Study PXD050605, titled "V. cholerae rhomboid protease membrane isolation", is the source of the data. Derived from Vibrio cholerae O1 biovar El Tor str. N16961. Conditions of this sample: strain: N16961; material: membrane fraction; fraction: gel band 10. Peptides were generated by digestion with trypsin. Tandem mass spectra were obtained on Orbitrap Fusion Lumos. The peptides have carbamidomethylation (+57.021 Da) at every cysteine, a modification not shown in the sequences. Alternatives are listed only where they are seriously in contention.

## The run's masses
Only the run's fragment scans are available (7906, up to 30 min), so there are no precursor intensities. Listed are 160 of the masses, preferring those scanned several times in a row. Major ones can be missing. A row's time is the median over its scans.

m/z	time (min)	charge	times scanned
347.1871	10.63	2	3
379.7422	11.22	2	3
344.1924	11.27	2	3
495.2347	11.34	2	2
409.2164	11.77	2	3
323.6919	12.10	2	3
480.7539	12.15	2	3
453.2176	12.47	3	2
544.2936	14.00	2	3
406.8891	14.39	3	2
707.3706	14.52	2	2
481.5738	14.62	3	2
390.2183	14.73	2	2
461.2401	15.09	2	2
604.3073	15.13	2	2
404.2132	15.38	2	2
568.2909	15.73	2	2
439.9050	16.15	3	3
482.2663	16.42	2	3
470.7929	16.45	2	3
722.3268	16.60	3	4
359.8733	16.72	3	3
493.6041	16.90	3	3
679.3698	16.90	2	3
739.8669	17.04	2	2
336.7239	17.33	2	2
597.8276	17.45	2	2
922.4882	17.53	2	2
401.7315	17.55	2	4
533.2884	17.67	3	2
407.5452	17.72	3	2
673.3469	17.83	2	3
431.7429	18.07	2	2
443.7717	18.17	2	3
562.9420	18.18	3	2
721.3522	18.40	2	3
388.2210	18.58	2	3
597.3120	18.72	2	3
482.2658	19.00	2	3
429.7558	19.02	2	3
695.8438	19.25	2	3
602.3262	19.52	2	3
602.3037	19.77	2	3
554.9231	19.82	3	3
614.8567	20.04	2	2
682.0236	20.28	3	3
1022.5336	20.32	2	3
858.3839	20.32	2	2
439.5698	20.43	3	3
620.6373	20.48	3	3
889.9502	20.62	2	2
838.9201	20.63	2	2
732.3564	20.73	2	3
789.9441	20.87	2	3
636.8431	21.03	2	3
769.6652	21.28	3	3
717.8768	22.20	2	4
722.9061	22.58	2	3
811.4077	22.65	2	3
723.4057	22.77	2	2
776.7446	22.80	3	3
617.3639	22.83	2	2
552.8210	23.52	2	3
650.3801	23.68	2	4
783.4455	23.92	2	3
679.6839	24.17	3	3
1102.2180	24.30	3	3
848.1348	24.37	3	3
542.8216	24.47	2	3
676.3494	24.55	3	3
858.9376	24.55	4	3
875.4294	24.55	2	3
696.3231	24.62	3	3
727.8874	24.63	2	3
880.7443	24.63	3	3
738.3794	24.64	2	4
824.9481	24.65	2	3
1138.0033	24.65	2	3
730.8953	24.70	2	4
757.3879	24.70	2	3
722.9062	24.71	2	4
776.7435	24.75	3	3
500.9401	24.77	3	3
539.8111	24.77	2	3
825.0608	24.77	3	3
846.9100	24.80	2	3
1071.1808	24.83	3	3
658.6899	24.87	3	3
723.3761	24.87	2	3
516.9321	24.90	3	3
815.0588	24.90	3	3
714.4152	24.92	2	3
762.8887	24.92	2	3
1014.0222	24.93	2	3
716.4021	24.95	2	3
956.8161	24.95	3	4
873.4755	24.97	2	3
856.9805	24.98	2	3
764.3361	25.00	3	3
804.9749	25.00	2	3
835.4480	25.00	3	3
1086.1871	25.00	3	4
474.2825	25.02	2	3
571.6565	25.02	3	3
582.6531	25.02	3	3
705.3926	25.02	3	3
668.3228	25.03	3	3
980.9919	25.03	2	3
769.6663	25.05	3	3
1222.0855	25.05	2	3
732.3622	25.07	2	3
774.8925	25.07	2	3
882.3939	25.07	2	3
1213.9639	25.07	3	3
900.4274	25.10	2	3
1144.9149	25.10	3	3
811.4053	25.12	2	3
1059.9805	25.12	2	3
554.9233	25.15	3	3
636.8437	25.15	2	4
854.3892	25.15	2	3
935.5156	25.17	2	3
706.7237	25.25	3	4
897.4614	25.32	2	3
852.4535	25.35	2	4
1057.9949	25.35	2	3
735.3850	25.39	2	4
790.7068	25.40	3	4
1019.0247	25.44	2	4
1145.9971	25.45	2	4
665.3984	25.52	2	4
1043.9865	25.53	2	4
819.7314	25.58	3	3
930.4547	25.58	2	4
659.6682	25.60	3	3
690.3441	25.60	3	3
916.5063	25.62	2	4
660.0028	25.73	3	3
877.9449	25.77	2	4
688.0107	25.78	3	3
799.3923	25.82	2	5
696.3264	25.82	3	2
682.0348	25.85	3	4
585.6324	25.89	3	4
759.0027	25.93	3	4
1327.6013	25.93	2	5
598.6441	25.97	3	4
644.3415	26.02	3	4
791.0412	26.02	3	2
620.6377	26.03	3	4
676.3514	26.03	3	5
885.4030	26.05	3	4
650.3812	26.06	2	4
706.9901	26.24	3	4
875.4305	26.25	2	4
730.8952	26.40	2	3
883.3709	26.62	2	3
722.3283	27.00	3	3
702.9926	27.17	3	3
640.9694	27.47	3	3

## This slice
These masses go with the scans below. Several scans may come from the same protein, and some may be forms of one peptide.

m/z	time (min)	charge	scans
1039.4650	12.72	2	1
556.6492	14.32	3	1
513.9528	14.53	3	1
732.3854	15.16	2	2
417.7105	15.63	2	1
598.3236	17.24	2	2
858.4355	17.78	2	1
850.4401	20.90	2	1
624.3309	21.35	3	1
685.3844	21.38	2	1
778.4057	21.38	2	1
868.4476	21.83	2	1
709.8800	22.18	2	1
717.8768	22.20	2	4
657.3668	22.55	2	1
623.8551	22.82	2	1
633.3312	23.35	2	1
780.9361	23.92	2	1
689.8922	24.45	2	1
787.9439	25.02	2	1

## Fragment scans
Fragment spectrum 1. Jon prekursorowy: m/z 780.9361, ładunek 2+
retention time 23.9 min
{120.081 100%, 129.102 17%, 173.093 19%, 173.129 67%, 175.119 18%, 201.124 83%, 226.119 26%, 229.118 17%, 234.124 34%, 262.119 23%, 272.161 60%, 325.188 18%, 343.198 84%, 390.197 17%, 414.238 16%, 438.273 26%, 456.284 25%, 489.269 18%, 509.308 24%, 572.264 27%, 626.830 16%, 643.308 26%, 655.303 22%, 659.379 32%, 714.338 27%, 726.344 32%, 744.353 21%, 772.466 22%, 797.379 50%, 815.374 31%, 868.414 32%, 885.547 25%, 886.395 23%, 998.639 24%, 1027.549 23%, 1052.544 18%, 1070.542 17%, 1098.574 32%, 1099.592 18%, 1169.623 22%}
Best match: NFDSVILLGIVNEK
Confidence in the match: 99%
Source protein: DUF4250 domain-containing protein (VC_1707, Q9KRD5)
What each peak is: 120.081 [immonium F], 234.124 [a2], 659.379 [y6], 885.547 [y8], 998.639 [y9], 262.119 [b2], 772.466 [y7], 489.269 [y4], 390.197 [y3], 129.102 [y1-18]

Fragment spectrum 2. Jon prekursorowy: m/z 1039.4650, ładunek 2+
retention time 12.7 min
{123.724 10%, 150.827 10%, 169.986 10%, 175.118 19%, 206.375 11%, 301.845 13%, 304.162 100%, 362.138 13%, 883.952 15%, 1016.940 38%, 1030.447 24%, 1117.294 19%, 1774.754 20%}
Best match: VCCDGEDQQALITGLNER
Confidence in the match: 35%
Alternative assignments: another sequence or form (prob. 65%)
Source protein: MSHA biogenesis protein MshI (VC_0399, Q9KUW0), if the peptide is right
What each peak is: 304.162 [y2], 1030.447 [prec-18^2], 1774.754 [b16], 175.118 [y1]

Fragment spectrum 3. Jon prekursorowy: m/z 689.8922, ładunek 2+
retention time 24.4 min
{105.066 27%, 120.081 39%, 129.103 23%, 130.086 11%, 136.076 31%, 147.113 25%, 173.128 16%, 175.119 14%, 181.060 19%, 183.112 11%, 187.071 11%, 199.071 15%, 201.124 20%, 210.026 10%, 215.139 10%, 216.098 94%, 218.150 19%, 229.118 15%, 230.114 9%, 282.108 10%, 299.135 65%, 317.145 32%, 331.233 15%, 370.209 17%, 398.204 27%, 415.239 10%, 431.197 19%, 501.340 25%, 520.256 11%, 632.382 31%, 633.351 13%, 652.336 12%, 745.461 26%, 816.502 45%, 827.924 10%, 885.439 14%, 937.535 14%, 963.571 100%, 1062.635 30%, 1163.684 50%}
Best match: SQTVFAIMGLLAK
Confidence in the match: 99%
Source protein: Oligopeptide ABC transporter, ATP-binding protein (VC_1094, Q9KT11)
What each peak is: 963.571 [y9], 216.098 [b2], 299.135 [b3-18], 1163.684 [y11], 816.502 [y8], 120.081 [immonium F], 317.145 [b3], 632.382 [y6], 1062.635 [y10], 398.204 [b4-18], 745.461 [y7], 147.113 [y1], 501.340 [y5], 129.103 [y1-18], 201.124 [y2-17], 218.150 [y2], 331.233 [y3], 199.071 [b2-17], 130.086 [y1-17], 415.239 [internal IMGL], 230.114 [internal QT]

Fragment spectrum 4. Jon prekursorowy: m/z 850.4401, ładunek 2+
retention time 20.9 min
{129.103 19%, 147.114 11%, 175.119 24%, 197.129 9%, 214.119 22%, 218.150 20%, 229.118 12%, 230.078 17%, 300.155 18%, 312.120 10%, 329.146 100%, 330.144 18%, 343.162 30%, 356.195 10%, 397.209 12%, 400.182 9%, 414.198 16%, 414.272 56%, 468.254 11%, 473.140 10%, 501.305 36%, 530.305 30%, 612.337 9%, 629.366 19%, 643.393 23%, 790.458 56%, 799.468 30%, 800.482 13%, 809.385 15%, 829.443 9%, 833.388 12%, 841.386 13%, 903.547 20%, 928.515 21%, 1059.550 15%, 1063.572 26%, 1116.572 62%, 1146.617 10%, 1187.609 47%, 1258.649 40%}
Best match: VNDLAAGMEGIQSPVAK
Confidence in the match: 99%
Source protein: Aspartate--tRNA ligase (aspS, Q9KSU0)
What each peak is: 329.146 [b3], 1116.572 [y11], 414.272 [y4], 1187.609 [y12], 1258.649 [y13], 501.305 [y5], 343.162 [internal NDL], 799.468 [y8], 214.119 [b2], 928.515 [y9], 218.150 [y2], 129.103 [y1-18], 629.366 [y6], 300.155 [internal DLA], 230.078 [internal ND], 414.198 [internal NDLA], 1059.550 [y10], 229.118 [internal DL], 147.114 [y1], 312.120 [b3-17], 612.337 [y6-17], 197.129 [internal PV]

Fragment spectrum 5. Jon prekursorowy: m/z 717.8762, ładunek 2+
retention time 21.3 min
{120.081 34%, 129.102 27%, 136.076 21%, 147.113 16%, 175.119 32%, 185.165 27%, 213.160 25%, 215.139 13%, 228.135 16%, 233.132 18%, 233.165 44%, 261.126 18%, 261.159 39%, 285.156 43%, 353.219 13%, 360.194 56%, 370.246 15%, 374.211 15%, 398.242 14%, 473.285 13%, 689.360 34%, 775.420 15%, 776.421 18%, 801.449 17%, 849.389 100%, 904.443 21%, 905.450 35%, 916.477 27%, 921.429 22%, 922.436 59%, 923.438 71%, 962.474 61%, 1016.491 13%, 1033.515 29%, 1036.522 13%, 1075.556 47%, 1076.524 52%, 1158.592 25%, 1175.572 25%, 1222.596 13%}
Best match: LVM(ox)LLCGTENIR
Confidence in the match: 99%
Source protein: Aspartate--tRNA ligase (aspS, Q9KSU0)
What each peak is: 849.389 [y7], 962.474 [y8], 360.194 [b3], 1075.556 [y9], 689.360 [y6], 175.119 [y1], 1033.515 [b9], 185.165 [a2], 213.160 [b2], 1158.592 [y10-64], 374.211 [internal M(ox)LL], 1222.596 [y10], 473.285 [b4]

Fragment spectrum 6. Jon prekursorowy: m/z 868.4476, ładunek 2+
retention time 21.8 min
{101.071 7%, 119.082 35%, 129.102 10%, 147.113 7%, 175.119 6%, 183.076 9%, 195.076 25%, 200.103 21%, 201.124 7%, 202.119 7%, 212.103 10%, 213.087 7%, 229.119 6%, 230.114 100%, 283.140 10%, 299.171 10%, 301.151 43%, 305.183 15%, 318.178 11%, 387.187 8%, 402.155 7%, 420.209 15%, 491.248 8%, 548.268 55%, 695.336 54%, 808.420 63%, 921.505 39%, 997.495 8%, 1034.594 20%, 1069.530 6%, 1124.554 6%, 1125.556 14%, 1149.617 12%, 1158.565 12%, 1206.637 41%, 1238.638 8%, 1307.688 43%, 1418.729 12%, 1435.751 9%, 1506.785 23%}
Best match: TQAQTGDIILFGADSAK
Confidence in the match: 99%
Source protein: Aspartate--tRNA ligase (aspS, Q9KSU0)
What each peak is: 230.114 [b2], 808.420 [y8], 548.268 [y6], 695.336 [y7], 1307.688 [y13], 301.151 [b3], 1206.637 [y12], 921.505 [y9], 1506.785 [y15], 200.103 [internal QA], 1034.594 [y10], 305.183 [y3], 420.209 [y4], 1418.729 [y14-17], 1149.617 [y11], 283.140 [b3-18], 212.103 [b2-18], 129.102 [y1-18], 1435.751 [y14], 491.248 [y5], 387.187 [internal TGDI], 147.113 [y1], 101.071 [immonium Q], 201.124 [y2-17], 202.119 [a2], 213.087 [b2-17], 229.119 [internal DI]

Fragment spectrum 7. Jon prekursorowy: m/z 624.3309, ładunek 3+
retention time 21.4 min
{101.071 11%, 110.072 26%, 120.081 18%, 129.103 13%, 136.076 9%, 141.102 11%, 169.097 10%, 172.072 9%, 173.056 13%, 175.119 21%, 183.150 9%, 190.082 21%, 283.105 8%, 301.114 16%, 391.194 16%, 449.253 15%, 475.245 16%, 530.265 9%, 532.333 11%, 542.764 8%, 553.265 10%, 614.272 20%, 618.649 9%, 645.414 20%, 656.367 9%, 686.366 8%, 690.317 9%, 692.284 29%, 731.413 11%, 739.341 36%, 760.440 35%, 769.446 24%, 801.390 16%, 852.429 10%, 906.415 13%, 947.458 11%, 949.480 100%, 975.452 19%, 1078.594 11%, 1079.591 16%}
Best match: KGEEIVLPVTIGEDTRD
Confidence in the match: 90%
Source protein: Serine endoprotease DegS (VC_0565, Q9KUF6)
What each peak is: 692.284 [y6], 769.446 [b7], 391.194 [y3], 906.415 [y8], 169.097 [b2-17], 618.649 [prec-17^3], 656.367 [b6], 542.764 [y10-18^2]

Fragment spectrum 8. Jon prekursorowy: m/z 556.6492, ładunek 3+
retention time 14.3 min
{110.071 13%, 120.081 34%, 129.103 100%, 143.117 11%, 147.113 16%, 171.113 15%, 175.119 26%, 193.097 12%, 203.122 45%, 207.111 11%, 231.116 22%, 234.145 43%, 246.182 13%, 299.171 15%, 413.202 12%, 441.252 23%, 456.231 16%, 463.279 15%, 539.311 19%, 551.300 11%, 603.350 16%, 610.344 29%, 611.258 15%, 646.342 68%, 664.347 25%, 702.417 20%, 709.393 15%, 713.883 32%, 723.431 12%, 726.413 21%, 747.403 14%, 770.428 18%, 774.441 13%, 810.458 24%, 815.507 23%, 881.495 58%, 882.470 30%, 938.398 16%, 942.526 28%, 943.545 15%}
Best match: KLVAAENPAKPLSDSK
Confidence in the match: 99%
Source protein: RNA polymerase sigma-54 factor (VC_2529, Q9KP49)
What each peak is: 129.103 [y1-18], 646.342 [y6], 234.145 [y2], 713.883 [y14^2], 942.526 [y9], 664.347 [y13^2], 726.413 [b7], 770.428 [y15^2], 147.113 [y1], 709.393 [b7-17], 774.441 [y7], 413.202 [internal PLSD]

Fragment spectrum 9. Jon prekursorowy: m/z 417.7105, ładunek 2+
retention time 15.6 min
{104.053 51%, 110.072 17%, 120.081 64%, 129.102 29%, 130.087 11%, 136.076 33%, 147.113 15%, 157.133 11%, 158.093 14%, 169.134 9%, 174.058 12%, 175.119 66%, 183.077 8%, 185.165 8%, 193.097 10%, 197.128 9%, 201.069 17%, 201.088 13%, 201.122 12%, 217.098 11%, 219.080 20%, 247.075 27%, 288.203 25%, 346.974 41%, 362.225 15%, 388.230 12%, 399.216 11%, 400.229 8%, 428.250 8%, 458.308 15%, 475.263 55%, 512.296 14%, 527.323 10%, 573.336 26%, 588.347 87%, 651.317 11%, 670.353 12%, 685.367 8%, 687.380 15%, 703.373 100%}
Best match: MDLSNVR
Confidence in the match: 99%
Source protein: DUF4250 domain-containing protein (VC_1707, Q9KRD5)
What each peak is: 703.373 [y6], 588.347 [y5], 175.119 [y1], 475.263 [y4], 104.053 [immonium M], 247.075 [b2], 219.080 [a2], 158.093 [y1-17], 388.230 [y3], 201.122 [internal LS], 685.367 [y6-18]

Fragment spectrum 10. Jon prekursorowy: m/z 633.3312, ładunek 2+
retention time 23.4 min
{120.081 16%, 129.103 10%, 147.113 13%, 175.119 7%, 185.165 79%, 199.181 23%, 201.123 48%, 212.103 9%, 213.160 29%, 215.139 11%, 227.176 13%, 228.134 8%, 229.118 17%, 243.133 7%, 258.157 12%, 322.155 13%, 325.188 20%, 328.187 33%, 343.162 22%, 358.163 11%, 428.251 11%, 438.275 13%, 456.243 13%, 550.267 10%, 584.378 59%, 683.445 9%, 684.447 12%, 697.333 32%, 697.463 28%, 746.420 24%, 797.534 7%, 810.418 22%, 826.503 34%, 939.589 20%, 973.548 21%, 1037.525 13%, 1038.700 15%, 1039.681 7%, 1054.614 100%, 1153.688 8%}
Best match: DLGGLIFIDM(ox)R
Confidence in the match: 99%
Source protein: Aspartate--tRNA ligase (aspS, Q9KSU0)
What each peak is: 201.123 [a2], 697.333 [y5], 746.420 [y6-64], 810.418 [y6], 343.162 [b4], 973.548 [y9-64], 229.118 [b2], 120.081 [immonium F], 456.243 [b5], 322.155 [y2], 258.157 [y2-64], 428.251 [a5], 550.267 [y4], 228.134 [internal LGG], 175.119 [y1]
Probably mixed in: LVDLELPNILK, 2+, precursor 633.89. Ions: 147.113 [y1], 213.160 [b2], 328.187 [b3], 584.378 [y5], 697.463 [y6], 826.503 [y7], 939.589 [y8], 1054.614 [y9], 1153.688 [y10]

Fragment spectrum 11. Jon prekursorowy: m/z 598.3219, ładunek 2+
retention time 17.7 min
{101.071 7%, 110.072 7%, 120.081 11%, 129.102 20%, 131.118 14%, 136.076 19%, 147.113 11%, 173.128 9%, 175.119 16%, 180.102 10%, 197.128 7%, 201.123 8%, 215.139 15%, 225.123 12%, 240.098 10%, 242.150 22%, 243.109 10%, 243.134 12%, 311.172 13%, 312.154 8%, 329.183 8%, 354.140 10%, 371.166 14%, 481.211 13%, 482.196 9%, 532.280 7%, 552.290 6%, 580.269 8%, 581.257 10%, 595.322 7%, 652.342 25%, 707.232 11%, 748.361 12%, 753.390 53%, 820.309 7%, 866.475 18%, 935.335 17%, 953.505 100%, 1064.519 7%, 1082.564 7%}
Best match: no peptide assigned
A peptide near this m/z would explain some peaks: IQSITGSVAYR, 2+, precursor 597.83. Ions: 175.119 [y1], 242.150 [b2], 329.183 [b3], 595.322 [y5], 652.342 [y6], 753.390 [y7], 866.475 [y8], 953.505 [y9]

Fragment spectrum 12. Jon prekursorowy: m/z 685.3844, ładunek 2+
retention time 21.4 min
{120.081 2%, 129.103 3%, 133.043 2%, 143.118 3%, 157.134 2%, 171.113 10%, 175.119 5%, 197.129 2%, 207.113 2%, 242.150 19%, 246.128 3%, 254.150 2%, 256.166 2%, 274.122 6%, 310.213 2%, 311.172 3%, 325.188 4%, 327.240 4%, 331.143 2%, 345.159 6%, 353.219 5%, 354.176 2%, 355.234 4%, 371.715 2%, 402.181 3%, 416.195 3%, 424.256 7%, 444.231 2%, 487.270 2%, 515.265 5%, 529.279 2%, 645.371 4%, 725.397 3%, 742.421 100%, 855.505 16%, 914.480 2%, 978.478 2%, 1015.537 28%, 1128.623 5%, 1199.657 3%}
Best match: VAALCIPGGAALTR
Confidence in the match: 99%
Source protein: Aspartate--tRNA ligase (aspS, Q9KSU0)
What each peak is: 742.421 [y8], 1015.537 [y10], 242.150 [b3], 855.505 [y9], 171.113 [b2], 274.122 [internal LC], 345.159 [internal ALC], 515.265 [b5], 1128.623 [y11], 175.119 [y1], 327.240 [a4], 355.234 [b4], 325.188 [internal IPGG], 645.371 [y7], 725.397 [b7], 246.128 [internal LC-28], 416.195 [internal AALC], 1199.657 [y12], 143.118 [a2], 487.270 [a5], 133.043 [immonium C(cam)], 371.715 [y8^2], 256.166 [internal AAL], 354.176 [internal PGGAA]

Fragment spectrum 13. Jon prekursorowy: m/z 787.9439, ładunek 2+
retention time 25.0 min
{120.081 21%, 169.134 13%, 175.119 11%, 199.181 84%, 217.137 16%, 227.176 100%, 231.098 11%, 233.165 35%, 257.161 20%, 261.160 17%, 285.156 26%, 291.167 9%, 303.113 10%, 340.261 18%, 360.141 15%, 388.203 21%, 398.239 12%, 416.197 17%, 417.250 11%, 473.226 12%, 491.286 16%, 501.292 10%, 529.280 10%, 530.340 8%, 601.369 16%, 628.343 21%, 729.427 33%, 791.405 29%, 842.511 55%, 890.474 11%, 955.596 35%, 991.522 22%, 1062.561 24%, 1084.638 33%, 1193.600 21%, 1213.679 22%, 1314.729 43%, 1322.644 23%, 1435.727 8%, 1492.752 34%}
Best match: FLTEEIIQAIIER
Confidence in the match: 99%
Source protein: Aspartate--tRNA ligase (aspS, Q9KSU0)
What each peak is: 842.511 [y7], 1314.729 [y11], 233.165 [a2], 955.596 [y8], 1084.638 [y9], 729.427 [y6], 1213.679 [y10], 120.081 [immonium F], 261.160 [b2], 601.369 [y5], 360.141 [internal TEE], 473.226 [internal LTEE], 417.250 [y3], 175.119 [y1]
Probably mixed in: LLIMGGGIIGLEMATVYHSLGSK, 3+, precursor 787.43. Ions: 227.176 [b2], 291.167 [y3], 340.261 [b3], 491.286 [y5], 628.343 [y6], 791.405 [y7], 890.474 [y8], 991.522 [y9], 1062.561 [y10], 1193.600 [y11], 1322.644 [y12], 1435.727 [y13], 1492.752 [y14]

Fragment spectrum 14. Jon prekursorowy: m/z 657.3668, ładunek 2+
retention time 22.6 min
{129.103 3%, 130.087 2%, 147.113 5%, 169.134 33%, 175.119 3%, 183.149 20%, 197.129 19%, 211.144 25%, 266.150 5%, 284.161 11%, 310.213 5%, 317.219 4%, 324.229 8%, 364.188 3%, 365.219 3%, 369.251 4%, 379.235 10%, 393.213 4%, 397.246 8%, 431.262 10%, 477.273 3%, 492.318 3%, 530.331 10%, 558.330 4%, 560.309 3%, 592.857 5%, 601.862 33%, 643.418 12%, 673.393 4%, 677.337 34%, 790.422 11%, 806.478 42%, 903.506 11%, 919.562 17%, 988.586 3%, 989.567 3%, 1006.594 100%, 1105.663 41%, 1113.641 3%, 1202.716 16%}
Best match: EAPILLPFGNSR
Confidence in the match: 90%
Source protein: Oligopeptide ABC transporter, ATP-binding protein (VC_1094, Q9KT11)
What each peak is: 677.337 [y6], 790.422 [y7], 903.506 [y8], 393.213 [b4-18], 175.119 [y1], 1113.641 [y10]

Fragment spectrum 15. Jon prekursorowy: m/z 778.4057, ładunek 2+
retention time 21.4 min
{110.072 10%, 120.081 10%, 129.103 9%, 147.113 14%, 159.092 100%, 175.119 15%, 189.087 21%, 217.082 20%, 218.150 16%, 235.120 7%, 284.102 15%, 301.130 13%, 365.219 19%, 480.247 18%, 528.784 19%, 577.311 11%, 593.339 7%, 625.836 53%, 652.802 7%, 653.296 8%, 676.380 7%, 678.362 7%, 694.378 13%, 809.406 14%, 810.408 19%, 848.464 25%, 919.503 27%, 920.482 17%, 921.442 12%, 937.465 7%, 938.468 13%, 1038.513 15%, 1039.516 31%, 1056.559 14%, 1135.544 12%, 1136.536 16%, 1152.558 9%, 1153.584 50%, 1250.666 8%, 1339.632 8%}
Best match: FGTPPHAGLAFGLDR
Confidence in the match: 99%
Source protein: Aspartate--tRNA ligase (aspS, Q9KSU0)
What each peak is: 625.836 [y12^2], 1153.584 [b12], 919.503 [y9], 848.464 [y8], 528.784 [y10^2], 175.119 [y1], 1056.559 [y10], 577.311 [y11^2], 120.081 [immonium F], 110.072 [immonium H], 1250.666 [y12], 678.362 [y6]
Probably mixed in: SEWNTQDTLDFAK, 2+, precursor 777.86. Ions: 147.113 [y1], 217.082 [b2], 218.150 [y2], 365.219 [y3], 480.247 [y4], 694.378 [y6], 809.406 [y7], 937.465 [y8], 1038.513 [y9], 1152.558 [y10]

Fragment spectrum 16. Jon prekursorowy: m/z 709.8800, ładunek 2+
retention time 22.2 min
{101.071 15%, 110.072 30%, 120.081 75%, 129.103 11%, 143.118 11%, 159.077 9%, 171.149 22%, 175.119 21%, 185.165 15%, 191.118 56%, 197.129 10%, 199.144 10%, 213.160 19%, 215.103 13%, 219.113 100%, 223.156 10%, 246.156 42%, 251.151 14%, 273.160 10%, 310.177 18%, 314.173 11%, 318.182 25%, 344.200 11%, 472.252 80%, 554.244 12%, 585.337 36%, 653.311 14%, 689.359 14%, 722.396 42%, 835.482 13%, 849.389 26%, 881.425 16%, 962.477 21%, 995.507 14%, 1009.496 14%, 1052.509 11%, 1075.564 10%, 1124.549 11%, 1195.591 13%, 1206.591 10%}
Relative to scan 5, this peptide measures about 15.99 Da lighter. The peaks in common include that scan's b2, y1, y6, y7, y8 and y9. Moved by the same mass: scan 5's b3 to 344.200, y10 to 1206.591.
Best match: LVMLLCGTENIR
Confidence in the match: 99%
Source protein: Aspartate--tRNA ligase (aspS, Q9KSU0)
What each peak is: 849.389 [y7], 962.477 [y8], 175.119 [y1], 213.160 [b2], 185.165 [a2], 689.359 [y6], 344.200 [b3], 1206.591 [y10], 1075.564 [y9]
Probably mixed in: FAVVDAQSGEQHLSGLAECLHLPEAR, 4+, precursor 709.35. Ions: 219.113 [b2], 246.156 [y2], 318.182 [b3], 472.252 [y4], 585.337 [y5], 722.396 [y6], 835.482 [y7], 995.507 [y8], 1124.549 [y9], 1195.591 [y10]

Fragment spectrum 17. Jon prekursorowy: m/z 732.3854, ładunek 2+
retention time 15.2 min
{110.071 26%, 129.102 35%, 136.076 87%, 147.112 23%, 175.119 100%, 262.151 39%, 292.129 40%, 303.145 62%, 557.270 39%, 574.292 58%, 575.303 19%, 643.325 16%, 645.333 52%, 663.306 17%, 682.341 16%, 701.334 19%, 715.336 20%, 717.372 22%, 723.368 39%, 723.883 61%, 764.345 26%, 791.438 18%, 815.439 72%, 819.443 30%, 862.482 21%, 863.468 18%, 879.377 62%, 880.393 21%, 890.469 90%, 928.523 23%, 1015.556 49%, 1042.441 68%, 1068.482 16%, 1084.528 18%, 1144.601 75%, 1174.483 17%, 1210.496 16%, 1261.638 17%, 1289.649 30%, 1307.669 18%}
Best match: YRESLGIAPSSQR
Confidence in the match: 99%
Source protein: RNA polymerase sigma-54 factor (VC_2529, Q9KP49)
What each peak is: 175.119 [y1], 890.469 [b8], 136.076 [immonium Y], 1144.601 [y11], 815.439 [y8], 303.145 [b2-17], 574.292 [y5], 645.333 [y6], 1015.556 [y10], 557.270 [y5-17], 819.443 [b7], 1289.649 [b12], 928.523 [y9], 862.482 [a8], 791.438 [a7]
Probably mixed in: AGYMYDTSAQDSR, 2+, precursor 732.81. Ions: 262.151 [y2], 292.129 [b3], 663.306 [y6], 879.377 [y8], 1042.441 [y9]

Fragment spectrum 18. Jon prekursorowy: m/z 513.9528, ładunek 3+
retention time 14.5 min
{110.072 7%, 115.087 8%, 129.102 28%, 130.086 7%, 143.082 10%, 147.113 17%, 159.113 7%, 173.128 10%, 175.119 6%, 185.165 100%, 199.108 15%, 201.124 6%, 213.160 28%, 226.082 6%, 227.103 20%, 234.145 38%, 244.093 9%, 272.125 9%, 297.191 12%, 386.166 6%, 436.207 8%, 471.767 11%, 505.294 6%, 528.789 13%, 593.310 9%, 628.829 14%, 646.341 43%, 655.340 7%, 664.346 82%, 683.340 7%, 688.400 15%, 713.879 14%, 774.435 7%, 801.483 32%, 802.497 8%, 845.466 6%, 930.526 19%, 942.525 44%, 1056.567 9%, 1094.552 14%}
Compared with scan 8, this peptide measures about 128.09 Da lighter. The peaks in common include that scan's y1, y2, y6, y7, y9, y13^2 and y14^2.
Best match: LVAAENPAKPLSDSK
Confidence in the match: 99%
Source protein: RNA polymerase sigma-54 factor (VC_2529, Q9KP49)
What each peak is: 185.165 [a2], 664.346 [y13^2], 942.525 [y9], 646.341 [y6], 234.145 [y2], 129.102 [y1-18], 213.160 [b2], 147.113 [y1], 628.829 [y12^2], 713.879 [y14^2], 528.789 [y10^2], 297.191 [internal PAK], 471.767 [y9^2], 173.128 [internal LS-28], 143.082 [internal AA], 272.125 [internal AAE], 1056.567 [y10], 244.093 [internal EN], 593.310 [y11^2], 115.087 [internal AA-28], 436.207 [y4], 130.086 [y1-17], 655.340 [y13-18^2], 774.435 [y7], 386.166 [internal AAEN], 845.466 [y8], 226.082 [internal EN-18], 201.124 [internal LS]

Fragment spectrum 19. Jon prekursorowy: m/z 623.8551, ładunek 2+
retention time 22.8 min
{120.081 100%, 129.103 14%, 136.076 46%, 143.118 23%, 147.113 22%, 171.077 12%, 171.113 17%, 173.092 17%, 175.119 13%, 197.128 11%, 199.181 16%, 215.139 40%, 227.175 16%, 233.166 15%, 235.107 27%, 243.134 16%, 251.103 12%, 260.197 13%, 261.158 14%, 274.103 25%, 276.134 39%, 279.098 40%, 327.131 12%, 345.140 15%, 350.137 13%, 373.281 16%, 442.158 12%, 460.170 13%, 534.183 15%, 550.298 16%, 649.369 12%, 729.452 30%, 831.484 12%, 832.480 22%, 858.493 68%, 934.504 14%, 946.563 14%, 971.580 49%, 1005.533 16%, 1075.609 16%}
Best match: AGFLEQDILLK
Confidence in the match: 99%
Source protein: Serine endoprotease DegS (VC_0565, Q9KUF6)
What each peak is: 120.081 [immonium F], 858.493 [y7], 971.580 [y8], 276.134 [b3], 729.452 [y6], 147.113 [y1], 373.281 [y3], 129.103 [y1-18], 260.197 [y2]

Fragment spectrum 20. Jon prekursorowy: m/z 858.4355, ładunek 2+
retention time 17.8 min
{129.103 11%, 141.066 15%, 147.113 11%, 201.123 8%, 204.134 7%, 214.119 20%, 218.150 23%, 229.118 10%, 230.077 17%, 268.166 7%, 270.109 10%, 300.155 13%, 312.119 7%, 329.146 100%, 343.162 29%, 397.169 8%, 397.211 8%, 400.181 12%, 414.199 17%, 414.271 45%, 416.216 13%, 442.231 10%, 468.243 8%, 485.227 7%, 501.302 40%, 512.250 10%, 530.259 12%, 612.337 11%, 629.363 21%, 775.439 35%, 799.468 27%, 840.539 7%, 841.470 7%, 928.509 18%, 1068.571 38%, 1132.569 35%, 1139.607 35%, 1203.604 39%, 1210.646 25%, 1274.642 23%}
Against scan 4, the neutral mass is about 15.99 Da heavier. Recurring here: scan 4's b3, y1, y2, y4, y5, y6, y8 and y9. Moved by the same mass: that scan's y11 to 1132.569, y12 to 1203.604, y13 to 1274.642.
Best match: VNDLAAGM(ox)EGIQSPVAK
Confidence in the match: 99%
Source protein: Aspartate--tRNA ligase (aspS, Q9KSU0)
What each peak is: 329.146 [b3], 414.271 [y4], 501.302 [y5], 1203.604 [y12], 1068.571 [y11-64], 1132.569 [y11], 1139.607 [y12-64], 343.162 [internal NDL], 799.468 [y8], 1210.646 [y13-64], 218.150 [y2], 1274.642 [y13], 629.363 [y6], 214.119 [b2], 928.509 [y9], 230.077 [internal ND], 414.199 [internal NDLA], 300.155 [internal DLA], 147.113 [y1], 612.337 [y6-17], 129.103 [y1-18], 229.118 [internal DL], 442.231 [b4], 201.123 [y2-17], 312.119 [b3-17], 268.166 [internal PVA]

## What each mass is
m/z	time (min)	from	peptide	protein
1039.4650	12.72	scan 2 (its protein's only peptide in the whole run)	VCCDGEDQQALITGLNER (only a guess)	MSHA biogenesis protein MshI (Q9KUW0), if the peptide is right (rests on one peptide)
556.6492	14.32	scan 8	KLVAAENPAKPLSDSK	RNA polymerase sigma-54 factor (Q9KP49)
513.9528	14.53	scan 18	LVAAENPAKPLSDSK	RNA polymerase sigma-54 factor (Q9KP49)
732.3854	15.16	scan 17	YRESLGIAPSSQR	RNA polymerase sigma-54 factor (Q9KP49)
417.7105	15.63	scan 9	MDLSNVR	DUF4250 domain-containing protein (Q9KRD5)
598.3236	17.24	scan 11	unassigned	-
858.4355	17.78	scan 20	VNDLAAGM(ox)EGIQSPVAK	aspS
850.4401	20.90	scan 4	VNDLAAGMEGIQSPVAK	aspS
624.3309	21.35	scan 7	KGEEIVLPVTIGEDTRD	Serine endoprotease DegS (Q9KUF6)
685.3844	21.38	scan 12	VAALCIPGGAALTR	aspS
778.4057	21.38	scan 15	FGTPPHAGLAFGLDR	aspS
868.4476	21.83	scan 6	TQAQTGDIILFGADSAK	aspS
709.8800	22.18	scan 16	LVMLLCGTENIR	aspS
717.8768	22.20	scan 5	LVM(ox)LLCGTENIR	aspS
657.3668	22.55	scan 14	EAPILLPFGNSR	Oligopeptide ABC transporter, ATP-binding protein (Q9KT11)
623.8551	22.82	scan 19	AGFLEQDILLK	Serine endoprotease DegS (Q9KUF6)
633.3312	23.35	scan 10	DLGGLIFIDM(ox)R	aspS
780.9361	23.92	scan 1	NFDSVILLGIVNEK	DUF4250 domain-containing protein (Q9KRD5)
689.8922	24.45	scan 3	SQTVFAIMGLLAK	Oligopeptide ABC transporter, ATP-binding protein (Q9KT11)
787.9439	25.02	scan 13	FLTEEIIQAIIER	aspS

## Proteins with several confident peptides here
- Scans 1 and 9: 2 peptides of DUF4250 domain-containing protein (VC_1707, Q9KRD5). These scans cover residues 2-22 of its 67 residues.
- Scans 3 and 14: 2 peptides of Oligopeptide ABC transporter, ATP-binding protein (VC_1094, Q9KT11). These scans cover residues 48-60 and 300-311 of its 324 residues.
- Scans 4, 5, 6, 10, 12, 13, 15, 16 and 20: 7 peptides of Aspartate--tRNA ligase (aspS, Q9KSU0). These scans cover residues 29-39, 318-331, 354-400 and 523-549 of its 591 residues.
- Scans 7 and 19: 2 peptides of Serine endoprotease DegS (VC_0565, Q9KUF6). These scans cover residues 294-304 and 336-352 of its 352 residues.
- Scans 8, 17 and 18: 3 peptides of RNA polymerase sigma-54 factor (VC_2529, Q9KP49). These scans cover residues 436-451 and 471-483 of its 487 residues.